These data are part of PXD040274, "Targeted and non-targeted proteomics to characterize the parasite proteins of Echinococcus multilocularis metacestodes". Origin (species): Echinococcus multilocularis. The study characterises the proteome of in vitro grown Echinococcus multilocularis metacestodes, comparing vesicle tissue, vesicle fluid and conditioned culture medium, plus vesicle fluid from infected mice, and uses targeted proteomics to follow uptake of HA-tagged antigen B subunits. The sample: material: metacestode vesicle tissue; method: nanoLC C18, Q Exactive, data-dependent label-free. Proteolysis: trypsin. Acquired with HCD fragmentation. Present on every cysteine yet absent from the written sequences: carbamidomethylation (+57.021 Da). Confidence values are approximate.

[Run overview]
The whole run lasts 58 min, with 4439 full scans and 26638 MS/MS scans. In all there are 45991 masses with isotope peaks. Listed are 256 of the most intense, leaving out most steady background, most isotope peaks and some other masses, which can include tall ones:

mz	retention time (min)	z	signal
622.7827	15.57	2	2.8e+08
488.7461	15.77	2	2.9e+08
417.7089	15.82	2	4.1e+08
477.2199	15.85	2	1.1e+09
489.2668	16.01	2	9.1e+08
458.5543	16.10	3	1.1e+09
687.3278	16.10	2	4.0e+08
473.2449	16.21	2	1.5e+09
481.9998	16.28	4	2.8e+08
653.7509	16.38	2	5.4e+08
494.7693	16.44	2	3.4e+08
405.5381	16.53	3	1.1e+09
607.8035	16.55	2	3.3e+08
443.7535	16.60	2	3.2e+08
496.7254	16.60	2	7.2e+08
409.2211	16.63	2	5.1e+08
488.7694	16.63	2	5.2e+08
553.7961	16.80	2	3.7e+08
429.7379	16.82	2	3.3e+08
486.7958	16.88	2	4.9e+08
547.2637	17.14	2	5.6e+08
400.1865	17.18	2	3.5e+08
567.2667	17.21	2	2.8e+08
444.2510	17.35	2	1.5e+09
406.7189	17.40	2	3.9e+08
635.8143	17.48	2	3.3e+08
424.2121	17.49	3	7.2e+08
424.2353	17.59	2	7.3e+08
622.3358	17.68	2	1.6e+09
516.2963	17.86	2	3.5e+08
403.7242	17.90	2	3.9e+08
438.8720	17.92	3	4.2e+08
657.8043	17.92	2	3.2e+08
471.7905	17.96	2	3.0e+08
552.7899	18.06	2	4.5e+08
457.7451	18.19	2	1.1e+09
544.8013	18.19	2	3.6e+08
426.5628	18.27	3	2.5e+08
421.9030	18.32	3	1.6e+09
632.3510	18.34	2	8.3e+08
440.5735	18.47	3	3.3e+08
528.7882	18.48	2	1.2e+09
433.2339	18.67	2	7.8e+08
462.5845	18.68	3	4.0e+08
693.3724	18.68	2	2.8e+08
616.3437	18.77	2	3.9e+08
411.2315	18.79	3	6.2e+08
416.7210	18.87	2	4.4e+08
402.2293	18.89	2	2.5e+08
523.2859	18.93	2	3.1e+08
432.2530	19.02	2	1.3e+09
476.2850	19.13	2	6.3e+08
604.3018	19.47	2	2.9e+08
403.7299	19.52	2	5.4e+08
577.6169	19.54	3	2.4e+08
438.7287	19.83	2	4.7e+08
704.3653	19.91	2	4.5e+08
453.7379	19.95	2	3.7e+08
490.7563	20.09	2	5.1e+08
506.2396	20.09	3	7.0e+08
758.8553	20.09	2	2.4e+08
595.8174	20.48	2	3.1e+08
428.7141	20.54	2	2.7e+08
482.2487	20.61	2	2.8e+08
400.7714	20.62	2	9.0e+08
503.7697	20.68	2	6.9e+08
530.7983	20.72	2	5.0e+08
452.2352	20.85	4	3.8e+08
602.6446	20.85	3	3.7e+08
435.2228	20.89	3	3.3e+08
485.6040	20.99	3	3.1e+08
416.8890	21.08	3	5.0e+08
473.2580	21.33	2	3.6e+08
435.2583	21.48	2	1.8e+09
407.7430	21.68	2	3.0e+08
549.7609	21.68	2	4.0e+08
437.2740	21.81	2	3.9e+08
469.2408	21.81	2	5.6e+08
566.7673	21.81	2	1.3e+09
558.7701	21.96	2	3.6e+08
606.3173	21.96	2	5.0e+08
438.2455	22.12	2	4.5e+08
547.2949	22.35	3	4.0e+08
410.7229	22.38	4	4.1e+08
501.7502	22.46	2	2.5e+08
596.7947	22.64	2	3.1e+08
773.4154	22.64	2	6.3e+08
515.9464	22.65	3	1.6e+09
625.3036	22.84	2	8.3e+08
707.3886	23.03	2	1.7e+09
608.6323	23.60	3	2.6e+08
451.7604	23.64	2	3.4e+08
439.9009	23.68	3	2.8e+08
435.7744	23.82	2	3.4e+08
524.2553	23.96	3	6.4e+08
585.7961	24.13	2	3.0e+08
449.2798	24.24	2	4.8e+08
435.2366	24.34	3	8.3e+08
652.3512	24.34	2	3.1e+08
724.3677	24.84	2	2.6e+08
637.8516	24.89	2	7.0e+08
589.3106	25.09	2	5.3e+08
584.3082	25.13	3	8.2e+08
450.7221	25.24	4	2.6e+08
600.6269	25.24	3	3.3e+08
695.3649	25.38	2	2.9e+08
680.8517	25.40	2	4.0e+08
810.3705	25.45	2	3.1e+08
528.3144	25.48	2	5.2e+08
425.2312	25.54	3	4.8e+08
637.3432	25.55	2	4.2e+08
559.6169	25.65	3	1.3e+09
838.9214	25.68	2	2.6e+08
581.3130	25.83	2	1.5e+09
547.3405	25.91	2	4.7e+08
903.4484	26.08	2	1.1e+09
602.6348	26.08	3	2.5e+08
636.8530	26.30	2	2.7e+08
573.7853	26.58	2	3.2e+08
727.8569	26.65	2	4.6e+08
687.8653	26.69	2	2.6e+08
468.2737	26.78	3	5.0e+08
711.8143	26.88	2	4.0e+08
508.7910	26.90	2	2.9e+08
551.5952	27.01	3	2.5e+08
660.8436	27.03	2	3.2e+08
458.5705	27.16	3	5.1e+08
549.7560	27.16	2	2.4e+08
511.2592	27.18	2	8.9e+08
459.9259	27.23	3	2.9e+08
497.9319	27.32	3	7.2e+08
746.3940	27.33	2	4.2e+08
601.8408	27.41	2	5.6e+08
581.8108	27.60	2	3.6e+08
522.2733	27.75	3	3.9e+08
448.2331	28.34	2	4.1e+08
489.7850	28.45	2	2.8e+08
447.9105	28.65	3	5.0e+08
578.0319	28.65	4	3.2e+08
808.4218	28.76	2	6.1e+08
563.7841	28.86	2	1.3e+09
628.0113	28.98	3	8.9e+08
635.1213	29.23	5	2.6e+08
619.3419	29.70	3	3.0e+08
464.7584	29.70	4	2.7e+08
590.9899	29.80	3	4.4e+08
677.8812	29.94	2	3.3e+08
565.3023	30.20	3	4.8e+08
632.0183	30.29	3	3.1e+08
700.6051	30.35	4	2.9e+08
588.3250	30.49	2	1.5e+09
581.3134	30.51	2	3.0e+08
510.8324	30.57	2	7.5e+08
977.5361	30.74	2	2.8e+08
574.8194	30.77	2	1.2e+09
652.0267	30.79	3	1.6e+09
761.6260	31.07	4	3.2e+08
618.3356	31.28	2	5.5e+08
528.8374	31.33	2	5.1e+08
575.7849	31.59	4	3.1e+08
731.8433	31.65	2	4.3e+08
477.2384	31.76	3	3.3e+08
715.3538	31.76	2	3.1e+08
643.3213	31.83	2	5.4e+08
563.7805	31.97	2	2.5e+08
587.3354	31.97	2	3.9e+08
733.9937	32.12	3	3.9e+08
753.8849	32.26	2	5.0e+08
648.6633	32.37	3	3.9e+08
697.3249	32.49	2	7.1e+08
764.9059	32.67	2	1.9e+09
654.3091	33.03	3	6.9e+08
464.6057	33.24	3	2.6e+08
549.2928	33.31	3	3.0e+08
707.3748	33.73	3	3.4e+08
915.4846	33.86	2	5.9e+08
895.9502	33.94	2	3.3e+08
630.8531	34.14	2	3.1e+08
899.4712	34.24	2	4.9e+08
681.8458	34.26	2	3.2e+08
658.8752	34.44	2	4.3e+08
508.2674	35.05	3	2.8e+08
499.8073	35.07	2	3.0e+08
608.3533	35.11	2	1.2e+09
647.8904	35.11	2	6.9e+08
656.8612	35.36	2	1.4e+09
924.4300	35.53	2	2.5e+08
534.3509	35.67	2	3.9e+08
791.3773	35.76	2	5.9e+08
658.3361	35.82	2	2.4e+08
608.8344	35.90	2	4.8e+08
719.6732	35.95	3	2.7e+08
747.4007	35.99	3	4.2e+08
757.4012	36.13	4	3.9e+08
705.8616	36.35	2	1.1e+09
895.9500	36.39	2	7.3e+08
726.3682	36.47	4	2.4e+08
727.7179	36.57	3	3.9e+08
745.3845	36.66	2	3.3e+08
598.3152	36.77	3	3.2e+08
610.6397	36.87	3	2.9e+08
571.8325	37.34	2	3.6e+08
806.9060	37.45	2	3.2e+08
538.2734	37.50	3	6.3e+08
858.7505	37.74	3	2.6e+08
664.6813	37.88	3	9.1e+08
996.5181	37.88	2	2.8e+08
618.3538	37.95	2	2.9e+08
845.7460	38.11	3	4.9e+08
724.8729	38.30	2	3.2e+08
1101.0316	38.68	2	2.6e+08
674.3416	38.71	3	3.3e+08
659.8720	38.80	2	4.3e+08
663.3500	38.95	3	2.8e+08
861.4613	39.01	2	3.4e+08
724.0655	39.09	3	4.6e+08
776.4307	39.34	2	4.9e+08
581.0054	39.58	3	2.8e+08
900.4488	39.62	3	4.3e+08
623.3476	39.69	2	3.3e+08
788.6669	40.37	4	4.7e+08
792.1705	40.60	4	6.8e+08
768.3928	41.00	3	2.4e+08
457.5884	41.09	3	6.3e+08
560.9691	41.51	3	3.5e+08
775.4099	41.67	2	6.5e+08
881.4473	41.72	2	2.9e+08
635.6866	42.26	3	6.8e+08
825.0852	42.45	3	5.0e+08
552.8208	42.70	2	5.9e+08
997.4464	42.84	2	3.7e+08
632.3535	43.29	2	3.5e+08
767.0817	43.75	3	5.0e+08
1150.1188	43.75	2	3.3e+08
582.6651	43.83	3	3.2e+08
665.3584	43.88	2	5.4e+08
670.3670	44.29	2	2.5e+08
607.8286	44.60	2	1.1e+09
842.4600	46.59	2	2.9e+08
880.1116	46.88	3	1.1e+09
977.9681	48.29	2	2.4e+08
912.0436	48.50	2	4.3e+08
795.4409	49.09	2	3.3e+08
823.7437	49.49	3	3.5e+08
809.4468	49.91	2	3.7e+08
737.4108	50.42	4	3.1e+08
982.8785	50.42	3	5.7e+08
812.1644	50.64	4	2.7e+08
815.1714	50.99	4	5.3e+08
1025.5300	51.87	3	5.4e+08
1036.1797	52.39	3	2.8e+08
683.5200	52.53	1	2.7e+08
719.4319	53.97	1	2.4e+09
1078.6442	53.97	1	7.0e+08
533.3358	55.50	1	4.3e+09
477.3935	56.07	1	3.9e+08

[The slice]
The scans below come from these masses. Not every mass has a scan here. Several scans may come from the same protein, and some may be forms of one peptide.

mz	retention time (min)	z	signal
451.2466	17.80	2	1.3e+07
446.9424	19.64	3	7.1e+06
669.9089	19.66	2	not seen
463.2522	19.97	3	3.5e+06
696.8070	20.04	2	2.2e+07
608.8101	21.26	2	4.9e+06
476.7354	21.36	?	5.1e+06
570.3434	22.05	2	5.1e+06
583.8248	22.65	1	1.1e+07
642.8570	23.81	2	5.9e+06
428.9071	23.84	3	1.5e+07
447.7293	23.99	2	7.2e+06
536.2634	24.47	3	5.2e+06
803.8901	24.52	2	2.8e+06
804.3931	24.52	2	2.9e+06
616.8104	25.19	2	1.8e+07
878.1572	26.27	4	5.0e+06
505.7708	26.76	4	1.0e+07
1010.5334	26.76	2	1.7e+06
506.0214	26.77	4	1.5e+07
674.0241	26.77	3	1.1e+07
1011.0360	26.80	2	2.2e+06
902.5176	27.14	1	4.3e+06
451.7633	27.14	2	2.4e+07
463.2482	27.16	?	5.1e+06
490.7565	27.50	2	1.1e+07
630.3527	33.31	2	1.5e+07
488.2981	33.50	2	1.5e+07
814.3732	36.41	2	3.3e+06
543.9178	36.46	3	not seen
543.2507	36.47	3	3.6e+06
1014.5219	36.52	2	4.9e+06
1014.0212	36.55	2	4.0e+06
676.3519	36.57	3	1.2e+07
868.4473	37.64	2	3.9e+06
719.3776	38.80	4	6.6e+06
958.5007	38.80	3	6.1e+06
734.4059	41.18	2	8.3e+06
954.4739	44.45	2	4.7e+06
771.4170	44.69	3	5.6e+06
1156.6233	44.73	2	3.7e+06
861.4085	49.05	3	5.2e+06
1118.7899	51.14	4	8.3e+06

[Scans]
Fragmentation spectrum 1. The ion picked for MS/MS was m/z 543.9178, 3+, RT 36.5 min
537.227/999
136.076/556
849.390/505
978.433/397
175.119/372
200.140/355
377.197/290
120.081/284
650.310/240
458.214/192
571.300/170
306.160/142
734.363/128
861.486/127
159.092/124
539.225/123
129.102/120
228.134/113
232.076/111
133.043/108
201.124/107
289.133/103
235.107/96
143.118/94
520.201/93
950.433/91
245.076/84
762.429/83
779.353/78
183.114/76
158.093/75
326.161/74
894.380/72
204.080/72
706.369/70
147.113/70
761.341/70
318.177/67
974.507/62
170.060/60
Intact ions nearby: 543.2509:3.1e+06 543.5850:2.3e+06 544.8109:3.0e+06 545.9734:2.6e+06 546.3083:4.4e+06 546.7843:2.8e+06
Fragment ions: 175.12 is y1; 306.16 is y2; 377.20 is y3; 537.23 is y4; 650.31 is y5; 779.35 is y6; 894.38 is y7; 458.21 is b3; 571.30 is b4; 734.36 is b5; 849.39 is b6; 978.43 is b7; 158.09 is y1-NH3; 289.13 is y2-NH3; 520.20 is y4-NH3; 761.34 is y6-H2O; 326.16 is b2-NH3; 706.37 is a5; 950.43 is a7; 204.08 is CA-CO internal; 232.08 is CA internal; 245.08 is DE internal; 133.04 is imm. C(cam); 136.08 is imm. Y; 159.09 is imm. W
Putative IDs:
1. WRDLYDEICAMR with an M+2 precursor | 99%
Source protein: deoxyribose-phosphate aldolase (EmuJ_000162000, A0A087W010)

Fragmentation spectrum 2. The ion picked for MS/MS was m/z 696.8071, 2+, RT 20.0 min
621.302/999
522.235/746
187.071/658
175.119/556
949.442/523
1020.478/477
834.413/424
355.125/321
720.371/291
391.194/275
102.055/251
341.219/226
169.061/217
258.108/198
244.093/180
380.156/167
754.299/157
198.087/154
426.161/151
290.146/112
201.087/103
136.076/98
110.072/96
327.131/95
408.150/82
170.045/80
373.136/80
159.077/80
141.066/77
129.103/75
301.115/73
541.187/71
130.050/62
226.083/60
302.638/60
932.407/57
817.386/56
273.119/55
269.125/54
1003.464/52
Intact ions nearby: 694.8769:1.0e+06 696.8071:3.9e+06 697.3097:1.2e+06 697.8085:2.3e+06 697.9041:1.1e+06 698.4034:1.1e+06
Fragment ions: 175.12 is y1; 290.15 is y2; 391.19 is y3; 522.24 is y4; 621.30 is y5; 720.37 is y6; 834.41 is y7; 949.44 is y8; 1020.48 is y9; 187.07 is b2; 244.09 is b3; 373.14 is b4; 273.12 is y2-NH3; 817.39 is y7-NH3; 932.41 is y8-NH3; 169.06 is b2-H2O; 226.08 is b3-H2O; 355.13 is b4-H2O; 426.16 is b5-H2O; 541.19 is b6-H2O; 754.30 is b8-H2O; 102.06 is a1; 159.08 is a2; 201.09 is EA internal; 258.11 is GEA internal; 301.12 is ADN internal
Putative IDs:
1. EGGEADNVVMTDR | 99%
Source protein: Transmembrane protein 144 (EmuJ_001018500, A0A068YD56)

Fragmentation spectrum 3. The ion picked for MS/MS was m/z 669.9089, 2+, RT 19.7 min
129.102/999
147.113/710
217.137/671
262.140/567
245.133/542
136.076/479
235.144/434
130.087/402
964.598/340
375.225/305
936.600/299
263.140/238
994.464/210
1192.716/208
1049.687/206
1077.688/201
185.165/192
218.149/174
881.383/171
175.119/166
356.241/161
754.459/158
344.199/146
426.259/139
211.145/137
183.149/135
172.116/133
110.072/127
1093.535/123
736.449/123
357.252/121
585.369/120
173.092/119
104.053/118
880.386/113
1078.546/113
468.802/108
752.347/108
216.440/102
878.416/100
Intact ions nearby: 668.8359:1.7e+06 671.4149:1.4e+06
Fragment ions: 147.11 is y1; 262.14 is y2; 375.23 is y3; 585.37 is y5; 356.24 is b3; 754.46 is b7; 426.26 is b8 2+; 964.60 is b9; 1077.69 is b10; 1192.72 is b11; 129.10 is y1-H2O; 130.09 is y1-NH3; 736.45 is b7-H2O; 936.60 is a9; 1049.69 is a10
Putative IDs:
1. AKRPLSTPILDK | 99%
Source protein: deoxyribose-phosphate aldolase (EmuJ_000162000, A0A087W010)

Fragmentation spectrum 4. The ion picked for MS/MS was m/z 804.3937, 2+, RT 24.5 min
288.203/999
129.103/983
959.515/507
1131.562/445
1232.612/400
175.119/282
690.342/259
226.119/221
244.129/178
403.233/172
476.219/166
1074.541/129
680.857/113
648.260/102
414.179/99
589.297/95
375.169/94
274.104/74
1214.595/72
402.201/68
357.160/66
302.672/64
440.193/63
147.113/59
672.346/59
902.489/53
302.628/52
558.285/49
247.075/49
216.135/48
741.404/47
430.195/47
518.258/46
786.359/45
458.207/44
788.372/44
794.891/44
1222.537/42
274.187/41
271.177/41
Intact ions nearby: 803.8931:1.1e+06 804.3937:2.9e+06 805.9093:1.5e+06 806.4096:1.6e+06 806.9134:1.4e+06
Fragment ions: 175.12 is y1; 288.20 is y2; 403.23 is y3; 518.26 is y4; 589.30 is y5; 690.34 is y6; 902.49 is y8; 959.52 is y9; 1074.54 is y10; 1131.56 is y11; 1232.61 is y12; 680.86 is y13 2+; 247.08 is b2; 375.17 is b3; 476.22 is b4; 648.26 is b6; 271.18 is y2-NH3; 1214.60 is y12-H2O; 672.35 is y13-NH3 2+; 357.16 is b3-H2O; 458.21 is b4-H2O; 794.89 is p-H2O 2+; 216.14 is DK-CO internal; 244.13 is DK internal; 274.10 is TGD internal; 402.20 is DKTG internal
Putative IDs:
1. MDKTGDGVITADDLR with an M+1 precursor | 99%
Source protein: Calcyphosin protein (A0A068Y9B8)

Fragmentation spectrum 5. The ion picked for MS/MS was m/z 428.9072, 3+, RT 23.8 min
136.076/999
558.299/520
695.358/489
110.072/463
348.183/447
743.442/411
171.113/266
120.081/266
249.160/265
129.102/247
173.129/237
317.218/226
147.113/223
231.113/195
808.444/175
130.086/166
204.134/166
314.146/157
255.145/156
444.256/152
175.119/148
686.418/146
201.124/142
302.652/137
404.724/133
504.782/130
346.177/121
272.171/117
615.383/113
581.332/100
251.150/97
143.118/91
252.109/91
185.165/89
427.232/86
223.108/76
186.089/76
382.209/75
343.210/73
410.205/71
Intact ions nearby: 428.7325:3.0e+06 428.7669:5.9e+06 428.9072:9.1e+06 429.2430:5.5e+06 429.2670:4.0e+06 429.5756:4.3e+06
Fragment ions: 175.12 is y1; 272.17 is y2; 343.21 is y3; 444.26 is y4; 558.30 is y5; 695.36 is y6; 348.18 is y6 2+; 808.44 is y7; 404.72 is y7 2+; 504.78 is y9 2+; 255.15 is y2-NH3; 427.23 is y4-NH3; 346.18 is b3-H2O; 249.16 is a2; 173.13 is SL-CO internal; 201.12 is SL internal; 251.15 is LH internal; 252.11 is HN internal; 110.07 is imm. H; 136.08 is imm. Y
Putative IDs:
1. IYSLLHNTAPR | 99%
Source protein: deoxyribose-phosphate aldolase (EmuJ_000162000, A0A087W010)

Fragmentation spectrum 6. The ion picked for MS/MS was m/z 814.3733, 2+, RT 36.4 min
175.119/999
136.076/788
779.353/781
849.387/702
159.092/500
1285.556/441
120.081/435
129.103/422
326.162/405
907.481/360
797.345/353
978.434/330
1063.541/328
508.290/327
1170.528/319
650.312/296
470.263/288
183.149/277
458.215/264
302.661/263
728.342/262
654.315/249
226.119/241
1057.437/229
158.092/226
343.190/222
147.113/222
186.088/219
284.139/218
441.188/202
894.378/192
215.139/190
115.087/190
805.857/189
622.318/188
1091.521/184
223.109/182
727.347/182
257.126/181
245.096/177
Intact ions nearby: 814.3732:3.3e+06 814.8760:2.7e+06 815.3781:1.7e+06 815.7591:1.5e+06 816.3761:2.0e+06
Fragment ions: 175.12 is y1; 650.31 is y5; 779.35 is y6; 894.38 is y7; 1057.44 is y8; 1170.53 is y9; 1285.56 is y10; 343.19 is b2; 458.22 is b3; 849.39 is b6; 978.43 is b7; 1091.52 is b8; 158.09 is y1-NH3; 326.16 is b2-NH3; 441.19 is b3-NH3; 805.86 is p-NH3 2+; 136.08 is imm. Y; 159.09 is imm. W
Putative IDs:
1. WRDLYDEICAMR | 99%
Source protein: deoxyribose-phosphate aldolase (EmuJ_000162000, A0A087W010)

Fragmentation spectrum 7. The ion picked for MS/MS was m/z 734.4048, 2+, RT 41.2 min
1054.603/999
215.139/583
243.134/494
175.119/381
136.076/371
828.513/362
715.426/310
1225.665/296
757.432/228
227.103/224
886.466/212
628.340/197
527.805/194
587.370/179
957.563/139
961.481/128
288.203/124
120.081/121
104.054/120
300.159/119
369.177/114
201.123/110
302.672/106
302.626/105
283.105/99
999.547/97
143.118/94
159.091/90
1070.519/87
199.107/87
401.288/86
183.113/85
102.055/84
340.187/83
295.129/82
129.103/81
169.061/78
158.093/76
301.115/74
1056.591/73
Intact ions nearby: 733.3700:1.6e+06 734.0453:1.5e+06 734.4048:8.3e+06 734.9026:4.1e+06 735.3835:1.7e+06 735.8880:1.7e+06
Fragment ions: 175.12 is y1; 288.20 is y2; 401.29 is y3; 587.37 is y4; 715.43 is y5; 828.51 is y6; 957.56 is y7; 1054.60 is y8; 527.81 is y8 2+; 1225.67 is y10; 243.13 is b2; 300.16 is b3; 158.09 is y1-NH3; 215.14 is a2; 199.11 is PE-CO internal; 227.10 is PE internal; 283.11 is EGN-H2O internal; 301.12 is EGN internal; 340.19 is PEI internal; 102.06 is imm. E; 159.09 is imm. W
Putative IDs:
1. LEGNPEIQWLLR | 99%
Source protein: deoxyribose-phosphate aldolase (EmuJ_000162000, A0A087W010)

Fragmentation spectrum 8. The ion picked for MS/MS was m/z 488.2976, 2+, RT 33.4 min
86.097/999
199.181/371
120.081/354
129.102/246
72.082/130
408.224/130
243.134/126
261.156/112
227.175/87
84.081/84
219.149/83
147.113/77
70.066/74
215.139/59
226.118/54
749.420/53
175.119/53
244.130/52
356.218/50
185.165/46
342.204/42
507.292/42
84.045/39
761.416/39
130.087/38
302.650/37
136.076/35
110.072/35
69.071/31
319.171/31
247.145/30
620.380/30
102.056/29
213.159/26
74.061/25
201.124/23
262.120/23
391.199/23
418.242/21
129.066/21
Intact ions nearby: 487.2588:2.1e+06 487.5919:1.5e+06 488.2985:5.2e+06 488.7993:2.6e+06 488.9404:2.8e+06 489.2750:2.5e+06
Fragment ions: 147.11 is y1; 261.16 is y2; 408.22 is y3; 507.29 is y4; 620.38 is y5; 749.42 is y6; 227.18 is b2; 356.22 is b3; 129.10 is y1-H2O; 130.09 is y1-NH3; 244.13 is y2-NH3; 391.20 is y3-NH3; 199.18 is a2; 185.17 is LV-CO internal; 213.16 is LV internal; 215.14 is IE-CO internal; 219.15 is VF-CO internal; 243.13 is IE internal; 247.15 is VF internal; 262.12 is FN internal; 342.20 is ELV internal; 72.08 is imm. V; 84.05 is imm. E-H2O; 84.08 is imm. K-NH3; 86.10 is imm. L/I; 102.06 is imm. E; 120.08 is imm. F
Putative IDs:
1. IIELVFNK | 99%
Source protein: Calcyphosin protein (A0A068Y9B8)

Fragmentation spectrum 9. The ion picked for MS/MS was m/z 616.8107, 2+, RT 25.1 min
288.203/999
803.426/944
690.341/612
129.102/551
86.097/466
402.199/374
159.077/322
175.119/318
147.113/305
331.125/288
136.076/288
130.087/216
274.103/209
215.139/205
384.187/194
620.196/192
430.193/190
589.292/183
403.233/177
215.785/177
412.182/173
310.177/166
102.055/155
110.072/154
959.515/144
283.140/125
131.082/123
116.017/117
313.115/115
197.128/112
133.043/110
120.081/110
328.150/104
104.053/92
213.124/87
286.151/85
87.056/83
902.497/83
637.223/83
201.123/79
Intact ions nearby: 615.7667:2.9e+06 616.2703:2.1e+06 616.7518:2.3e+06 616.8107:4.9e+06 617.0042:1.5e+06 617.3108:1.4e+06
Fragment ions: 175.12 is y1; 288.20 is y2; 403.23 is y3; 589.29 is y5; 690.34 is y6; 803.43 is y7; 902.50 is y8; 959.52 is y9; 159.08 is b2; 274.10 is b3; 331.13 is b4; 430.19 is b5; 313.12 is b4-H2O; 412.18 is b5-H2O; 131.08 is a2; 402.20 is a5; 197.13 is IT-H2O internal; 215.14 is IT internal; 86.10 is imm. L/I
Putative IDs:
1. TGDGVITADDLR | 99%
Source protein: Calcyphosin protein (A0A068Y9B8)

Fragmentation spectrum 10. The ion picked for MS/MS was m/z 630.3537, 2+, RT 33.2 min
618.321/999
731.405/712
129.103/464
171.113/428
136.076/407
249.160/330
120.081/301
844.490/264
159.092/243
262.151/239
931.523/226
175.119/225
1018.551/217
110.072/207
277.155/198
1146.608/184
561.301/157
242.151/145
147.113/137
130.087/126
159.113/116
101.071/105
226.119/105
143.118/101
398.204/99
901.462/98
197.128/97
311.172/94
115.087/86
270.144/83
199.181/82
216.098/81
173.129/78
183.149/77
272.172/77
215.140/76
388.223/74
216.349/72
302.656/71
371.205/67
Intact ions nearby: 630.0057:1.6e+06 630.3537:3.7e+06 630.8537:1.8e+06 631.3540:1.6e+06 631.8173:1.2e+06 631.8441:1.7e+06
Fragment ions: 175.12 is y1; 262.15 is y2; 561.30 is y5; 618.32 is y6; 731.41 is y7; 844.49 is y8; 931.52 is y9; 1018.55 is y10; 1146.61 is y12; 171.11 is b2; 242.15 is b3; 311.17 is b4-H2O; 398.20 is b5-H2O; 143.12 is a2; 216.10 is GAS internal
Putative IDs:
1. IGASSLLGGIESR | 99%
Source protein: deoxyribose-phosphate aldolase (EmuJ_000162000, A0A087W010)

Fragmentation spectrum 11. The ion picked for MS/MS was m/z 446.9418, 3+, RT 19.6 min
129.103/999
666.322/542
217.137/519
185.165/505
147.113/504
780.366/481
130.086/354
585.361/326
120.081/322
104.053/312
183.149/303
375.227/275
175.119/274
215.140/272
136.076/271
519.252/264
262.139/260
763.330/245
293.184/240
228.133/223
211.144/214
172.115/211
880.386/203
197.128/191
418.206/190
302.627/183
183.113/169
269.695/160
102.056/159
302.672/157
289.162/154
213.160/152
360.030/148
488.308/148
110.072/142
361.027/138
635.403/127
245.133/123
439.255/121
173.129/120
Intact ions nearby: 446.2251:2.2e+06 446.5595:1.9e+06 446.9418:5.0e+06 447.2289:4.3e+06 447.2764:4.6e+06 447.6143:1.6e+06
The same neutral mass as scan 3, in a different charge state and at about the same time. Shared peaks include that scan's y1, y2, y3 and y5.
Fragment ions: 147.11 is y1; 262.14 is y2; 375.23 is y3; 488.31 is y4; 585.36 is y5; 293.18 is y5 2+; 129.10 is y1-H2O; 130.09 is y1-NH3; 183.11 is b2-NH3; 635.40 is b6-H2O; 439.26 is PILD internal
Putative IDs:
1. AKRPLSTPILDK | 90%
Source protein: deoxyribose-phosphate aldolase (EmuJ_000162000, A0A087W010)
Looks chimeric with: INFTENR (2+, m/z 447.23): 175.12 is y1; 228.13 is b2; 289.16 is y2; 418.21 is y3; 519.25 is y4; 666.32 is y5; 780.37 is y6

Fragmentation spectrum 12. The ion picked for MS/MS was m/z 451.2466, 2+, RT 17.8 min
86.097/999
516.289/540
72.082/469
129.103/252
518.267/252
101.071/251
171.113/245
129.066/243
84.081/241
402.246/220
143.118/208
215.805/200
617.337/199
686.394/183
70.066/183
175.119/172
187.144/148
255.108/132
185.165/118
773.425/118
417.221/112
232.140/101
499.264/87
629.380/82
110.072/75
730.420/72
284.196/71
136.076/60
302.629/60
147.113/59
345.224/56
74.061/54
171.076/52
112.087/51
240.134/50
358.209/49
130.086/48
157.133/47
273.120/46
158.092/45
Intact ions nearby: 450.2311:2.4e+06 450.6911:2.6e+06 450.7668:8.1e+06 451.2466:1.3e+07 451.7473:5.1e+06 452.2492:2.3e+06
Fragment ions: 175.12 is y1; 232.14 is y2; 345.22 is y3; 402.25 is y4; 516.29 is y5; 686.39 is y7; 773.43 is y8; 129.07 is b2; 273.12 is b4; 158.09 is y1-NH3; 499.26 is y5-NH3; 255.11 is b4-H2O; 101.07 is a2; 86.10 is imm. L/I; 112.09 is imm. R-NH3
Putative IDs:
1. GASGINGIGR | 99%
Source protein: Calcyphosin protein (A0A068Y9B8)
Looks chimeric with: VAIVTGANR (2+, m/z 450.77): 171.11 is b2; 284.20 is b3; 417.22 is y4; 518.27 is y5; 617.34 is y6; 730.42 is y7

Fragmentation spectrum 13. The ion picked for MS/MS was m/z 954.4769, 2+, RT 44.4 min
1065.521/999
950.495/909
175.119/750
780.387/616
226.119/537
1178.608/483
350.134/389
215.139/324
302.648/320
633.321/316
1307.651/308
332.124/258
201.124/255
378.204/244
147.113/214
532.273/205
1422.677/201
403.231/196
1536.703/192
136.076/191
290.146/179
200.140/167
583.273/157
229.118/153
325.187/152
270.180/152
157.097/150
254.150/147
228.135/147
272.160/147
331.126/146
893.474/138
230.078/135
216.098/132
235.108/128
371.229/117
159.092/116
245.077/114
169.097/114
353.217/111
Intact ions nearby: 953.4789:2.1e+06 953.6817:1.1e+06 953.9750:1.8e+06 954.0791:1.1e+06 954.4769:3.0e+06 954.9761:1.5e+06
Fragment ions: 175.12 is y1; 290.15 is y2; 403.23 is y3; 532.27 is y4; 633.32 is y5; 780.39 is y6; 893.47 is y7; 950.50 is y8; 1065.52 is y9; 1178.61 is y10; 1307.65 is y11; 1422.68 is y12; 157.10 is b2; 270.18 is b3; 371.23 is b4; 353.22 is b4-H2O; 583.27 is b6-NH3; 201.12 is ID-CO internal; 215.14 is LT internal; 216.10 is TN internal; 229.12 is ID internal; 230.08 is ND internal; 245.08 is DE internal; 254.15 is GLT-H2O internal; 272.16 is GLT internal; 331.13 is TND internal
Putative IDs:
1. VGLTNDEIDGLFTEIDR with an M+1 precursor | 99%
Source protein: Calcyphosin protein (A0A068Y9B8)

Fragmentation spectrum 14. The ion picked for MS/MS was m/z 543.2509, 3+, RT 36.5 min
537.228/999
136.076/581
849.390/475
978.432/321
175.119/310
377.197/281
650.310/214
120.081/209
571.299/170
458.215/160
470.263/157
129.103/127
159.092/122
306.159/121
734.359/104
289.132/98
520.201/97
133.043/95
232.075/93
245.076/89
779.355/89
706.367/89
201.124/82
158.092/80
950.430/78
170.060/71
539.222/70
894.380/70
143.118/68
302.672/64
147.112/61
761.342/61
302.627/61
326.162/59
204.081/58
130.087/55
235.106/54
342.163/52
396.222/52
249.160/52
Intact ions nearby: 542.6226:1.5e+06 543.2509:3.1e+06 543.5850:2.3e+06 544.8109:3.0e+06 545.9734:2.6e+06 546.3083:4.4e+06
The same neutral mass as scan 6, at another charge and at about the same time. Recurring here: scan 6's b3, b6, b7, y1, y5, y6 and y7.
Fragment ions: 175.12 is y1; 306.16 is y2; 377.20 is y3; 537.23 is y4; 650.31 is y5; 779.36 is y6; 894.38 is y7; 458.22 is b3; 571.30 is b4; 734.36 is b5; 849.39 is b6; 978.43 is b7; 158.09 is y1-NH3; 289.13 is y2-NH3; 520.20 is y4-NH3; 761.34 is y6-H2O; 326.16 is b2-NH3; 706.37 is a5; 204.08 is CA-CO internal; 232.08 is CA internal; 245.08 is DE internal; 133.04 is imm. C(cam); 136.08 is imm. Y; 159.09 is imm. W
Putative IDs:
1. WRDLYDEICAMR | 99%
Source protein: deoxyribose-phosphate aldolase (EmuJ_000162000, A0A087W010)

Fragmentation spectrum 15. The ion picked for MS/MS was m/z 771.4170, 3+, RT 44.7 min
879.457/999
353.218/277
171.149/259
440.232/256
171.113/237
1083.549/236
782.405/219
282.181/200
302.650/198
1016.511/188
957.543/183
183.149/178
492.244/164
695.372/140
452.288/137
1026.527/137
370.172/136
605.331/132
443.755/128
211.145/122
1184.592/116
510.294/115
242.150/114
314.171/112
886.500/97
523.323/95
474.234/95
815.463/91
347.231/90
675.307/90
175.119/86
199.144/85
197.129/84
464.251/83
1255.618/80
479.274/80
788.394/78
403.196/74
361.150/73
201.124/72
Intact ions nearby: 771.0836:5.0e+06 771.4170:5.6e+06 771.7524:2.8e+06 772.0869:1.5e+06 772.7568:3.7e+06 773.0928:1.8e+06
Fragment ions: 347.23 is y3; 510.29 is y4; 695.37 is y6; 782.41 is y7; 879.46 is y8; 440.23 is y8 2+; 1026.53 is y9; 1083.55 is y10; 1184.59 is y11; 1255.62 is y12; 171.11 is b2; 242.15 is b3; 492.24 is b5; 605.33 is b6; 815.46 is b8; 886.50 is b9; 957.54 is b10; 474.23 is b5-H2O; 464.25 is a5; 183.15 is IP-CO internal; 201.12 is SL internal; 211.15 is IP internal; 282.18 is PIA internal; 353.22 is PIAA internal; 370.17 is PSGQ internal; 403.20 is TGFP internal; 452.29 is PIAAV internal; 523.32 is PIAAVA internal
Putative IDs:
1. IGASYIPIAAVATGFPSGQYSLK with an M+1 precursor | 99%
Source protein: deoxyribose-phosphate aldolase (EmuJ_000162000, A0A087W010)

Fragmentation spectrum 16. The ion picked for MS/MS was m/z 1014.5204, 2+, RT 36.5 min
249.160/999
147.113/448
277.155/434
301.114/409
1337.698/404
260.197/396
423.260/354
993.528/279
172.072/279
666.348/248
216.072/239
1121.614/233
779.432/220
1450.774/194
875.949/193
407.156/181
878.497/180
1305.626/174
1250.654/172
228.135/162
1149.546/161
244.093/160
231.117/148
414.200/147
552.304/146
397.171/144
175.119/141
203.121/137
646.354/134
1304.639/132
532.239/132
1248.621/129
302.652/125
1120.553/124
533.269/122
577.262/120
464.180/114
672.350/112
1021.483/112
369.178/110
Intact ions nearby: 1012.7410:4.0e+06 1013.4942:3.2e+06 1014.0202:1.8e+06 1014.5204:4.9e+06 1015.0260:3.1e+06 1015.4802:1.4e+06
Fragment ions: 147.11 is y1; 260.20 is y2; 423.26 is y3; 552.30 is y4; 666.35 is y5; 779.43 is y6; 878.50 is y7; 993.53 is y8; 1121.61 is y9; 1250.65 is y10; 1337.70 is y11; 1450.77 is y12; 875.95 is y15 2+; 277.16 is b2; 577.26 is b5; 1149.55 is b10; 1248.62 is b11; 672.35 is b12-H2O 2+; 249.16 is a2; 172.07 is NG internal; 228.14 is LN internal; 244.09 is NE internal; 301.11 is NGE internal; 407.16 is NEY internal; 414.20 is LNGE internal
Putative IDs:
1. YLNGELSEKDVLNEYLK with an M+1 precursor | 99%
Source protein: Calcyphosin protein (A0A068Y9B8)

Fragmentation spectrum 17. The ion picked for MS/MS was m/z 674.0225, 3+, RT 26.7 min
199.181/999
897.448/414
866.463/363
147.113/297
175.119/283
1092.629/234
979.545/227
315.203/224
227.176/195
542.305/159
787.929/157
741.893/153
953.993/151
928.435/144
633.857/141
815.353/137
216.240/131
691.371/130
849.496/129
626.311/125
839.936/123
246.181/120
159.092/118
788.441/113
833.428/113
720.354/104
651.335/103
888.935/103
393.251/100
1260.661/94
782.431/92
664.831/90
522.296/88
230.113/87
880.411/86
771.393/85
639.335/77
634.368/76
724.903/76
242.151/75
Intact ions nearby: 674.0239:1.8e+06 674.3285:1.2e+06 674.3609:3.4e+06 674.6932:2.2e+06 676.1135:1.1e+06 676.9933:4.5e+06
Fragment ions: 147.11 is y1; 246.18 is y2; 393.25 is y3; 522.30 is y4; 651.34 is y5; 866.46 is y7; 979.55 is y8; 1092.63 is y9; 724.90 is y12 2+; 782.43 is y13 2+; 839.94 is y14 2+; 897.45 is y15 2+; 953.99 is y16 2+; 227.18 is b2; 928.44 is b8; 888.94 is y15-NH3 2+; 199.18 is a2
Putative IDs:
1. IIDDDNNKLISKEEFVK | 99%
Source protein: Calcyphosin protein (A0A068Y9B8)

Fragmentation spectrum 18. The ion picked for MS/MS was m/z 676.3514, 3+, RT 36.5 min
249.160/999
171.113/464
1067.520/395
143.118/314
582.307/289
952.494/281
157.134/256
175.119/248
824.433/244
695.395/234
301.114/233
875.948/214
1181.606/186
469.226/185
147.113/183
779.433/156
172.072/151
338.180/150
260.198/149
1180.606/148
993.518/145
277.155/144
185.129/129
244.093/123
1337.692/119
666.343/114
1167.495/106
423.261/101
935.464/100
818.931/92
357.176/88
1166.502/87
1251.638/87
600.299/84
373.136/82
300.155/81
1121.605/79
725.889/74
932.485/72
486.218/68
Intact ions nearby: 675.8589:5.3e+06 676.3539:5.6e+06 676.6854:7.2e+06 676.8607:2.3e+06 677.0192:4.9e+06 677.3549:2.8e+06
Fragment ions: 147.11 is y1; 260.20 is y2; 423.26 is y3; 666.34 is y5; 779.43 is y6; 993.52 is y8; 1121.61 is y9; 1337.69 is y11; 725.89 is y12 2+; 818.93 is y14 2+; 875.95 is y15 2+; 932.49 is y16 2+; 277.16 is b2; 249.16 is a2; 300.16 is GEL internal; 301.11 is NGE internal; 357.18 is LNE internal
Putative IDs:
1. YLNGELSEKDVLNEYLK | 99%
Source protein: Calcyphosin protein (A0A068Y9B8)
Looks chimeric with: VALDQEILMYR (2+, m/z 675.86): 171.11 is b2; 175.12 is y1; 338.18 is y2; 469.23 is y3; 582.31 is y4; 695.40 is y5; 824.43 is y6; 952.49 is y7; 1067.52 is y8; 1180.61 is y9; 1251.64 is y10

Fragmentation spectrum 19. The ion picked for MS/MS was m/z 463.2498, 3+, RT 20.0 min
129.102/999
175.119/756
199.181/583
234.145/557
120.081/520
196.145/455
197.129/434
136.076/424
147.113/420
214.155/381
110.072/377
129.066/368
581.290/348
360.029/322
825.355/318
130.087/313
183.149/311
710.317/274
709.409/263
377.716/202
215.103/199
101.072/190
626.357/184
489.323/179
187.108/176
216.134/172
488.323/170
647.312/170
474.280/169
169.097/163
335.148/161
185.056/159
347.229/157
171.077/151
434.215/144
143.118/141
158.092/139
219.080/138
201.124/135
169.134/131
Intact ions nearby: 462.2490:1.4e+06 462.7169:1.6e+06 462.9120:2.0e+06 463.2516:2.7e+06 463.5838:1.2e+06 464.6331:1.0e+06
Against scan 17, the neutral mass is about 632.32 Da lighter. The peaks in common include that scan's y1. Moved by the same mass, divided by the ion's charge: scan 17's y7 to 234.15 (y2 here), y8 to 347.23 (y3 here), y15 2+ to 581.29 (y10 2+ here).
Fragment ions: 147.11 is y1; 234.15 is y2; 347.23 is y3; 581.29 is y10 2+; 129.10 is y1-H2O; 130.09 is y1-NH3; 216.13 is y2-H2O; 199.18 is a2
Putative IDs:
1. IIDDDNNKLISK | 90%
Source protein: Calcyphosin protein (A0A068Y9B8)

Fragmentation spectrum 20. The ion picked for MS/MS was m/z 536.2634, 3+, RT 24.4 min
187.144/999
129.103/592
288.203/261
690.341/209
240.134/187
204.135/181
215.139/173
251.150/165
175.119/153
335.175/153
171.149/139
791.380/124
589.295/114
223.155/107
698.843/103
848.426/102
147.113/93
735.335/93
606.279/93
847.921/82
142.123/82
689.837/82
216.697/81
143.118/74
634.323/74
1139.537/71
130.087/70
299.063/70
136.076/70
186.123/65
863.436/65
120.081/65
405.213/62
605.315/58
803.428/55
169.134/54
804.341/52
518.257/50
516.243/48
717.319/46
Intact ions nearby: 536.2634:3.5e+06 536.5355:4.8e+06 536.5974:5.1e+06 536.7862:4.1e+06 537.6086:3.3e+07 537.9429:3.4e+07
Relative to scan 9, the neutral mass is about 374.16 Da heavier. Shared peaks include scan 9's y1, y2, y5, y6 and y7.
Fragment ions: 175.12 is y1; 288.20 is y2; 518.26 is y4; 589.30 is y5; 690.34 is y6; 803.43 is y7
Putative IDs:
1. MDKTGDGVITADDLR | 90%
Source protein: Calcyphosin protein (A0A068Y9B8)

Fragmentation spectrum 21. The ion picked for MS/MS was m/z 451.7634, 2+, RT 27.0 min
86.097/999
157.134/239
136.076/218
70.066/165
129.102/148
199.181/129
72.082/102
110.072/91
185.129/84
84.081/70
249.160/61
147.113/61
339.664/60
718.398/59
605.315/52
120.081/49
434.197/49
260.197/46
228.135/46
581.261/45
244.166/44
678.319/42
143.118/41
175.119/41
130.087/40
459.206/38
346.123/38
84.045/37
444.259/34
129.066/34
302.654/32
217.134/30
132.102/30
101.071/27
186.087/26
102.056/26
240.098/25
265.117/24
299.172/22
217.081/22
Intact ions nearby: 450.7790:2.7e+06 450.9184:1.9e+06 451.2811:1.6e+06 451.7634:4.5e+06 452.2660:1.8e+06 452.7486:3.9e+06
Fragment ions: 147.11 is y1; 260.20 is y2; 605.32 is y5; 718.40 is y6; 185.13 is b2; 129.10 is y1-H2O; 130.09 is y1-NH3; 157.13 is a2; 217.08 is TD internal; 346.12 is TDE internal; 459.21 is LTDE internal; 84.05 is imm. E-H2O; 84.08 is imm. K-NH3; 86.10 is imm. L/I; 102.06 is imm. E
Putative IDs:
1. ALLTDELK | 99%
Source protein: Transmembrane protein 144 (EmuJ_001018500, A0A068YD56)

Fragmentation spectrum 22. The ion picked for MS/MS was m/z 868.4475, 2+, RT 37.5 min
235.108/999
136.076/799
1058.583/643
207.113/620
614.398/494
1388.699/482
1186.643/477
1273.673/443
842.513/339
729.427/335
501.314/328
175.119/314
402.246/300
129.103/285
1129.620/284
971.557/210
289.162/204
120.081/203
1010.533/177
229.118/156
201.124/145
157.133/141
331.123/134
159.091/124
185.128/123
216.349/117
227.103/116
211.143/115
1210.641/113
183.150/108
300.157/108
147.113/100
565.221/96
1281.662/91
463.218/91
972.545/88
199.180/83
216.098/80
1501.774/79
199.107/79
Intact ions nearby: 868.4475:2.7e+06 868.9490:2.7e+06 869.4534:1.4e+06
Fragment ions: 175.12 is y1; 289.16 is y2; 402.25 is y3; 501.31 is y4; 614.40 is y5; 729.43 is y6; 842.51 is y7; 971.56 is y8; 1058.58 is y9; 1129.62 is y10; 1186.64 is y11; 1273.67 is y12; 1388.70 is y13; 1501.77 is y14; 235.11 is b2; 463.22 is b4; 207.11 is a2; 157.13 is AI-CO internal; 185.13 is AI internal; 201.12 is ID-CO internal; 216.10 is SGA internal; 229.12 is ID internal; 300.16 is AID internal; 331.12 is DSGA internal; 136.08 is imm. Y
Putative IDs:
1. YAIDSGASEIDIVINR | 99%
Source protein: deoxyribose-phosphate aldolase (EmuJ_000162000, A0A087W010)

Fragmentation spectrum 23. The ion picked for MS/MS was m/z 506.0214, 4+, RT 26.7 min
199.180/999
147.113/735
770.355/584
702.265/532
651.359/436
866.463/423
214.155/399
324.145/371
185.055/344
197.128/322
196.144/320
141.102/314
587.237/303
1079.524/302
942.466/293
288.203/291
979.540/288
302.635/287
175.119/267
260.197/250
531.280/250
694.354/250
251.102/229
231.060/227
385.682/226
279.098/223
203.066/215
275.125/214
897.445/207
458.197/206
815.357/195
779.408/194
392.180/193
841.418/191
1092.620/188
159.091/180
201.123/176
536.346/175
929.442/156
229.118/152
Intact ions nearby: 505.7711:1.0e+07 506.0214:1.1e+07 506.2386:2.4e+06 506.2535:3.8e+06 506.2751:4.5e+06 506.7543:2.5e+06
Fragment ions: 147.11 is y1; 197.13 is y3 2+; 866.46 is y7; 979.54 is y8; 1092.62 is y9; 897.45 is y15 2+; 199.18 is a2
Putative IDs:
1. IIDDDNNKLISKEEFVK with an M+1 precursor | 90%
Source protein: Calcyphosin protein (A0A068Y9B8)

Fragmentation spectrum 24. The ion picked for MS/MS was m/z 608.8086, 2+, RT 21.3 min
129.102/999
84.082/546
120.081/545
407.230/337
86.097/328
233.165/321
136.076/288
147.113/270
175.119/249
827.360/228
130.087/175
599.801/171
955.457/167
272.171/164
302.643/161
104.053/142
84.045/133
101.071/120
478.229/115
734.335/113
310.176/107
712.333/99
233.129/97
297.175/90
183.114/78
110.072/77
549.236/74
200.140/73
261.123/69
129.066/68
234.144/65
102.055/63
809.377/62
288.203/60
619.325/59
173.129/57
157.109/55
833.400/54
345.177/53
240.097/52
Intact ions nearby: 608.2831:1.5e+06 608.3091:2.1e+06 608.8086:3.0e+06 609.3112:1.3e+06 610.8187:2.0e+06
Fragment ions: no ion series assigned
Putative IDs: unidentified

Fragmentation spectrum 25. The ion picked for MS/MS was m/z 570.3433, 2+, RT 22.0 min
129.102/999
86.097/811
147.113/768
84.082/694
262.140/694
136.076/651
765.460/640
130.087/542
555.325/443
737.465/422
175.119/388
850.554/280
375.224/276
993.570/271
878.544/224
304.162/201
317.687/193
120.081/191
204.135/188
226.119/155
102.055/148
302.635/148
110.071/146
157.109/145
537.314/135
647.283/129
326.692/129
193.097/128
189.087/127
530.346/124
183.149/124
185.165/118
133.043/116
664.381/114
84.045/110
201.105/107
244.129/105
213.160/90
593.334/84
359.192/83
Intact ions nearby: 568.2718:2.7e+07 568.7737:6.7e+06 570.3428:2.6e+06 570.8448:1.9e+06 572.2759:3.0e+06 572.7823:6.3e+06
Against scan 3, the neutral mass is about 199.13 Da lighter. Shared peaks include that scan's y1, y2 and y3. Moved by the same mass, divided by the ion's charge: scan 3's b7 to 555.33 (b5 here), b8 2+ to 326.69 (b6 2+ here), b9 to 765.46 (b7 here), b10 to 878.54 (b8 here), b11 to 993.57 (b9 here).
Fragment ions: 147.11 is y1; 262.14 is y2; 375.22 is y3; 555.33 is b5; 326.69 is b6 2+; 765.46 is b7; 878.54 is b8; 993.57 is b9; 129.10 is y1-H2O; 130.09 is y1-NH3; 244.13 is y2-H2O; 537.31 is b5-H2O; 317.69 is b6-H2O 2+; 737.47 is a7; 850.55 is a8; 189.09 is ST internal; 84.08 is imm. K-NH3; 86.10 is imm. L/I
Putative IDs:
1. RPLSTPILDK | 99%
Source protein: deoxyribose-phosphate aldolase (EmuJ_000162000, A0A087W010)

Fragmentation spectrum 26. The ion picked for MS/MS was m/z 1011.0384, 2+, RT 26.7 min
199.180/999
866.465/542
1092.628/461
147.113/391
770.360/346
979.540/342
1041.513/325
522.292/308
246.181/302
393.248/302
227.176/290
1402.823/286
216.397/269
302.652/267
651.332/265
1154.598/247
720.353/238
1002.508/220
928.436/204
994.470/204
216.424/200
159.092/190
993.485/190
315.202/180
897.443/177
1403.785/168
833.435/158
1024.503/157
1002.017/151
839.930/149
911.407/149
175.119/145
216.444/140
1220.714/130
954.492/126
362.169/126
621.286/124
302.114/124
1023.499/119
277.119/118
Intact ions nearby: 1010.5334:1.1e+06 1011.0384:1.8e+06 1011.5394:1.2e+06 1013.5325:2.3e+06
Fragment ions: 147.11 is y1; 246.18 is y2; 393.25 is y3; 522.29 is y4; 651.33 is y5; 866.47 is y7; 979.54 is y8; 1092.63 is y9; 1220.71 is y10; 839.93 is y14 2+; 897.44 is y15 2+; 227.18 is b2; 928.44 is b8; 1041.51 is b9; 1154.60 is b10; 911.41 is b8-NH3; 1023.50 is b9-H2O; 1024.50 is b9-NH3; 199.18 is a2; 1002.02 is p-NH3 2+; 277.12 is EF internal
Putative IDs:
1. IIDDDNNKLISKEEFVK with an M+1 precursor | 99%
Source protein: Calcyphosin protein (A0A068Y9B8)

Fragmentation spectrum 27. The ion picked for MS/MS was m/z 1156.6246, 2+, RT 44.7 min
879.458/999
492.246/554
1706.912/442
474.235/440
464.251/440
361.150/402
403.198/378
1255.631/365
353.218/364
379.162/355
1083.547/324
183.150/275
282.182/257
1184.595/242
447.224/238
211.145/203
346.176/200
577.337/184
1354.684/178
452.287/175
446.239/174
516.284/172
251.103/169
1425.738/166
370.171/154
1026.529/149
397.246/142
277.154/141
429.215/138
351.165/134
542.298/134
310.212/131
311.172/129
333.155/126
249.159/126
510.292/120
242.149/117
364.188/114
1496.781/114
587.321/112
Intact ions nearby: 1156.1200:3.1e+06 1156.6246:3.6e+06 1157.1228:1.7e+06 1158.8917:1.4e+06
Fragment ions: 510.29 is y4; 879.46 is y8; 1026.53 is y9; 1083.55 is y10; 1184.60 is y11; 1255.63 is y12; 1425.74 is y14; 1496.78 is y15; 1706.91 is y17; 242.15 is b3; 492.25 is b5; 311.17 is b4-H2O; 474.24 is b5-H2O; 587.32 is b6-H2O; 464.25 is a5; 183.15 is IP-CO internal; 211.15 is IP internal; 249.16 is YI-CO internal; 251.10 is SY internal; 277.15 is YI internal; 282.18 is PIA internal; 346.18 is SYI-H2O internal; 353.22 is PIAA internal; 361.15 is QYS-H2O internal; 364.19 is SYI internal; 370.17 is PSGQ internal; 379.16 is QYS internal; 403.20 is TGFP internal; 452.29 is PIAAV internal
Putative IDs:
1. IGASYIPIAAVATGFPSGQYSLK with an M+1 precursor | 99%
Source protein: deoxyribose-phosphate aldolase (EmuJ_000162000, A0A087W010)

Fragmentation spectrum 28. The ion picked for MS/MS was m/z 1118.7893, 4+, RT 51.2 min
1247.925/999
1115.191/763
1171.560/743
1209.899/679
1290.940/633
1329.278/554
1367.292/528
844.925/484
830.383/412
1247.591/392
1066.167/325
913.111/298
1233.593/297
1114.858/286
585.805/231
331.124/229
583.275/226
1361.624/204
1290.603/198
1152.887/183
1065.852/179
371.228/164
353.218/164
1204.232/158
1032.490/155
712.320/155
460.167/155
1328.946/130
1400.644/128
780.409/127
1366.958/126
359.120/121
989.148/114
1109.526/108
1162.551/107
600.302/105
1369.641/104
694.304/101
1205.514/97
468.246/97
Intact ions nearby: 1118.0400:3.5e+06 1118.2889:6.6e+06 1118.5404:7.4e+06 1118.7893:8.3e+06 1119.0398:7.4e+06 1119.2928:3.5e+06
Fragment ions: 830.38 is y7; 585.81 is y10 2+; 780.41 is y13 2+; 844.93 is y14 2+; 1233.59 is y22 2+; 913.11 is y24 3+; 989.15 is y26 3+; 1065.85 is y28 3+; 1114.86 is y29 3+; 1171.56 is y31 3+; 1209.90 is y32 3+; 1247.59 is y33 3+; 1290.60 is y34 3+; 1328.95 is y35 3+; 1366.96 is y36 3+; 1400.64 is y37 3+; 371.23 is b4; 600.30 is b6; 353.22 is b4-H2O; 468.25 is b5-NH3; 583.28 is b6-NH3; 712.32 is b7-NH3; 1109.53 is b11-H2O; 331.12 is TND internal; 359.12 is NDE internal; 460.17 is TNDE internal; 1115.19 is y29 3+ iso1; 1247.93 is y33 3+ iso1; 1290.94 is y34 3+ iso1; 1329.28 is y35 3+ iso1; 1367.29 is y36 3+ iso1
Putative IDs:
1. VGLTNDEIDGLFTEIDRDGSGSINFDEFLEALRPPMSENR with an M+3 precursor | 85%
2. another sequence or form | 15%
Source protein: Calcyphosin protein (A0A068Y9B8)

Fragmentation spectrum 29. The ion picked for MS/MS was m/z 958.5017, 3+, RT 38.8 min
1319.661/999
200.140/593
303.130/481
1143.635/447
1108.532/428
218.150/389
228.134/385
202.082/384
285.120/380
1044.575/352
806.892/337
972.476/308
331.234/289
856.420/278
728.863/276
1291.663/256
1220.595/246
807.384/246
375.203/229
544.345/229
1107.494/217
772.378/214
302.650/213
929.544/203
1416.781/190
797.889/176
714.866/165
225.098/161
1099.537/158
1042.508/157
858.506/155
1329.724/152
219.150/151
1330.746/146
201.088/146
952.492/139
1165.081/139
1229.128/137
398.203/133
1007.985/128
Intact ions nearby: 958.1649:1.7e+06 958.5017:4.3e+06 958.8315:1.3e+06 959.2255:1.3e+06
Fragment ions: 218.15 is y2; 331.23 is y3; 544.35 is y5; 858.51 is y8; 929.54 is y9; 1044.58 is y10; 1143.64 is y11; 1329.72 is y13; 1416.78 is y14; 1229.13 is y23 2+; 202.08 is b2; 303.13 is b3; 1107.49 is b10; 1220.60 is b11; 1319.66 is b12; 728.86 is b13 2+; 772.38 is b14 2+; 972.48 is b18 2+; 1007.99 is b19 2+; 1108.53 is b21 2+; 1165.08 is b22 2+; 200.14 is y2-H2O; 285.12 is b3-H2O; 398.20 is b4-H2O; 806.89 is b15-H2O 2+; 807.38 is b15-NH3 2+; 856.42 is b16-H2O 2+; 1042.51 is b20-H2O 2+; 1099.54 is b21-H2O 2+; 1291.66 is a12; 952.49 is p-NH3 3+; 225.10 is HS internal; 228.13 is NI internal
Putative IDs:
1. SNTISAFDRDLVHSSVVDASNINVLAK with an M+1 precursor | 99%
Source protein: deoxyribose-phosphate aldolase (EmuJ_000162000, A0A087W010)

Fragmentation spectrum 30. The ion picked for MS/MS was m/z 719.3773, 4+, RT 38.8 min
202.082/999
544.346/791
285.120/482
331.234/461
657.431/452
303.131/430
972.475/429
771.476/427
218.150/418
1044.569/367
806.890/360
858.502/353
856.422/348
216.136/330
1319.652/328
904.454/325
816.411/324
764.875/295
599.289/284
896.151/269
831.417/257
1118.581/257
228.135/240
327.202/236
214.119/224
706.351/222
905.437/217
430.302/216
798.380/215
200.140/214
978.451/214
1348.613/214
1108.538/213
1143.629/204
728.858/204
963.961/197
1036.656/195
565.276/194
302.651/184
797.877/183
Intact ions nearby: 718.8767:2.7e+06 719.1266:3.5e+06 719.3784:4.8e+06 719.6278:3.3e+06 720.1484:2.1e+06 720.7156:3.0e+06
Fragment ions: 218.15 is y2; 331.23 is y3; 430.30 is y4; 544.35 is y5; 657.43 is y6; 771.48 is y7; 858.50 is y8; 1044.57 is y10; 1143.63 is y11; 202.08 is b2; 303.13 is b3; 1319.65 is b12; 728.86 is b13 2+; 972.48 is b18 2+; 1108.54 is b21 2+; 200.14 is y2-H2O; 285.12 is b3-H2O; 806.89 is b15-H2O 2+; 856.42 is b16-H2O 2+; 963.96 is b18-NH3 2+; 214.12 is NV internal; 228.14 is NI internal; 327.20 is INV internal
Putative IDs:
1. SNTISAFDRDLVHSSVVDASNINVLAK with an M+2 precursor | 99%
Source protein: deoxyribose-phosphate aldolase (EmuJ_000162000, A0A087W010)

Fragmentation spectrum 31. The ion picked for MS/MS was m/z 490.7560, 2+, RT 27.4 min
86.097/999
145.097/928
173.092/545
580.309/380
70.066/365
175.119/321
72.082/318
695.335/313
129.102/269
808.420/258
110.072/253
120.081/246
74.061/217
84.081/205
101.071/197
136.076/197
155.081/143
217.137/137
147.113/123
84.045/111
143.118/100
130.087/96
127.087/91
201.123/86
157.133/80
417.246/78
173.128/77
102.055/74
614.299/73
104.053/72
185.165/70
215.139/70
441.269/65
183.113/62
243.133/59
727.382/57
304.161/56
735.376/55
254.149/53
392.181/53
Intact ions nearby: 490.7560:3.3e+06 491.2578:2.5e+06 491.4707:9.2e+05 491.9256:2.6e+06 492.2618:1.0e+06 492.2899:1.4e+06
Fragment ions: 175.12 is y1; 304.16 is y2; 417.25 is y3; 580.31 is y4; 695.34 is y5; 808.42 is y6; 173.09 is b2; 155.08 is b2-H2O; 74.06 is a1; 145.10 is a2; 215.14 is LE-CO internal; 243.13 is LE internal; 392.18 is LDY internal; 84.05 is imm. E-H2O; 86.10 is imm. L/I; 102.06 is imm. E; 136.08 is imm. Y
Putative IDs:
1. TALDYLER | 99%
Source protein: deoxyribose-phosphate aldolase (EmuJ_000162000, A0A087W010)

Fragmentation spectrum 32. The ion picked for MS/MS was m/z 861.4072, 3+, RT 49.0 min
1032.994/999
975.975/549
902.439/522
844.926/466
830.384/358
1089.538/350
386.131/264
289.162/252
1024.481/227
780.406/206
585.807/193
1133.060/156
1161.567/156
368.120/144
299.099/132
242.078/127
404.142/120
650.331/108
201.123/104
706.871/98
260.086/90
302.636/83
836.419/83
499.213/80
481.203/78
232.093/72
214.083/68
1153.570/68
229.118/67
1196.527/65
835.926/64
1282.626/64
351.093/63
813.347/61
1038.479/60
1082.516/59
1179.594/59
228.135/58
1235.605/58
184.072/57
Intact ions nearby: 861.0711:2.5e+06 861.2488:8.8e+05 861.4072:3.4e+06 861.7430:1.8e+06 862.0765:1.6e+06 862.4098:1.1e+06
Fragment ions: 289.16 is y2; 830.38 is y7; 585.81 is y10 2+; 650.33 is y11 2+; 706.87 is y12 2+; 780.41 is y13 2+; 844.93 is y14 2+; 902.44 is y15 2+; 975.98 is y16 2+; 1032.99 is y17 2+; 1089.54 is y18 2+; 1133.06 is y19 2+; 1161.57 is y20 2+; 260.09 is b3; 404.14 is b5; 1082.52 is b20 2+; 1282.63 is y11-NH3; 835.93 is y14-H2O 2+; 836.42 is y14-NH3 2+; 1024.48 is y17-NH3 2+; 242.08 is b3-H2O; 299.10 is b4-H2O; 386.13 is b5-H2O; 499.21 is b6-H2O; 232.09 is a3; 201.12 is SI internal; 228.14 is IN internal
Putative IDs:
1. DGSGSINFDEFLEALRPPMSENR with an M+1 precursor | 99%
Source protein: Calcyphosin protein (A0A068Y9B8)

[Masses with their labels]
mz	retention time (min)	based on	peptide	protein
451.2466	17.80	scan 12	GASGINGIGR	Calcyphosin protein (A0A068Y9B8)
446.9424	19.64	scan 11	AKRPLSTPILDK	deoxyribose-phosphate aldolase (A0A087W010)
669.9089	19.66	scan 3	AKRPLSTPILDK	deoxyribose-phosphate aldolase (A0A087W010)
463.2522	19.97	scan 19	IIDDDNNKLISK	Calcyphosin protein (A0A068Y9B8)
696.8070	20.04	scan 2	EGGEADNVVMTDR	Transmembrane protein 144 (A0A068YD56)
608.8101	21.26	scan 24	not assigned	-
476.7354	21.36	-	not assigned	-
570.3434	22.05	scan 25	RPLSTPILDK	deoxyribose-phosphate aldolase (A0A087W010)
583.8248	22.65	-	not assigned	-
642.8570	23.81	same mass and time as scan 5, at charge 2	IYSLLHNTAPR	deoxyribose-phosphate aldolase (A0A087W010)
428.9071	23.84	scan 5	IYSLLHNTAPR	deoxyribose-phosphate aldolase (A0A087W010)
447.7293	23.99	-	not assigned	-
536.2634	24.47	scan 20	MDKTGDGVITADDLR	Calcyphosin protein (A0A068Y9B8)
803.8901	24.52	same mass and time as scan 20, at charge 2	MDKTGDGVITADDLR	Calcyphosin protein (A0A068Y9B8)
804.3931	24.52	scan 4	MDKTGDGVITADDLR with an M+1 precursor	Calcyphosin protein (A0A068Y9B8)
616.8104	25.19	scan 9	TGDGVITADDLR	Calcyphosin protein (A0A068Y9B8)
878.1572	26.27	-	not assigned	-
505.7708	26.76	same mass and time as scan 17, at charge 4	IIDDDNNKLISKEEFVK	Calcyphosin protein (A0A068Y9B8)
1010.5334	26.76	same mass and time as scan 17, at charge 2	IIDDDNNKLISKEEFVK	Calcyphosin protein (A0A068Y9B8)
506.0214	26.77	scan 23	IIDDDNNKLISKEEFVK with an M+1 precursor	Calcyphosin protein (A0A068Y9B8)
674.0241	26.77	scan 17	IIDDDNNKLISKEEFVK	Calcyphosin protein (A0A068Y9B8)
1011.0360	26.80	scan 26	IIDDDNNKLISKEEFVK with an M+1 precursor	Calcyphosin protein (A0A068Y9B8)
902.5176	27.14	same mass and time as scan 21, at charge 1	ALLTDELK	Transmembrane protein 144 (A0A068YD56)
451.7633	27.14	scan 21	ALLTDELK	Transmembrane protein 144 (A0A068YD56)
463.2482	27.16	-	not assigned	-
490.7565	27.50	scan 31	TALDYLER	deoxyribose-phosphate aldolase (A0A087W010)
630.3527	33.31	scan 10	IGASSLLGGIESR	deoxyribose-phosphate aldolase (A0A087W010)
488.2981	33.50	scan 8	IIELVFNK	Calcyphosin protein (A0A068Y9B8)
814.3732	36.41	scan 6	WRDLYDEICAMR	deoxyribose-phosphate aldolase (A0A087W010)
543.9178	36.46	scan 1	WRDLYDEICAMR with an M+2 precursor	deoxyribose-phosphate aldolase (A0A087W010)
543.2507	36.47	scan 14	WRDLYDEICAMR	deoxyribose-phosphate aldolase (A0A087W010)
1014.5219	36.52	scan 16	YLNGELSEKDVLNEYLK with an M+1 precursor	Calcyphosin protein (A0A068Y9B8)
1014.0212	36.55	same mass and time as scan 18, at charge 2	YLNGELSEKDVLNEYLK	Calcyphosin protein (A0A068Y9B8)
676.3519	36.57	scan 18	YLNGELSEKDVLNEYLK	Calcyphosin protein (A0A068Y9B8)
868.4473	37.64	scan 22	YAIDSGASEIDIVINR	deoxyribose-phosphate aldolase (A0A087W010)
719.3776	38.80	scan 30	SNTISAFDRDLVHSSVVDASNINVLAK with an M+2 precursor	deoxyribose-phosphate aldolase (A0A087W010)
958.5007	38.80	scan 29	SNTISAFDRDLVHSSVVDASNINVLAK with an M+1 precursor	deoxyribose-phosphate aldolase (A0A087W010)
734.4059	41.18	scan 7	LEGNPEIQWLLR	deoxyribose-phosphate aldolase (A0A087W010)
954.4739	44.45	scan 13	VGLTNDEIDGLFTEIDR with an M+1 precursor	Calcyphosin protein (A0A068Y9B8)
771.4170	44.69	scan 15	IGASYIPIAAVATGFPSGQYSLK with an M+1 precursor	deoxyribose-phosphate aldolase (A0A087W010)
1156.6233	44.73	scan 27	IGASYIPIAAVATGFPSGQYSLK with an M+1 precursor	deoxyribose-phosphate aldolase (A0A087W010)
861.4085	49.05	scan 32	DGSGSINFDEFLEALRPPMSENR with an M+1 precursor	Calcyphosin protein (A0A068Y9B8)
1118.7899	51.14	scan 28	VGLTNDEIDGLFTEIDRDGSGSINFDEFLEALRPPMSENR with an M+3 precursor	Calcyphosin protein (A0A068Y9B8)

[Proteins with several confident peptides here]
- Scans 1, 3, 5, 6, 7, 10, 11, 14, 15, 22, 25, 27, 29, 30 and 31: 10 peptides of deoxyribose-phosphate aldolase (EmuJ_000162000, A0A087W010). These scans cover residues 3-29, 36-47, 73-84, 112-142, 150-165, 173-184 and 295-318 of its 325 residues.
- Scans 2 and 21: 2 peptides of Transmembrane protein 144 (EmuJ_001018500, A0A068YD56). These scans cover residues 181-193 and 198-205 of its 410 residues.
- Scans 4, 8, 9, 12, 13, 16, 17, 18, 19, 20, 23, 26, 28 and 32: 10 peptides of Calcyphosin protein (A0A068Y9B8). These scans cover residues 37-46, 50-66, 73-112, 115-137 and 148-164 of its 208 residues.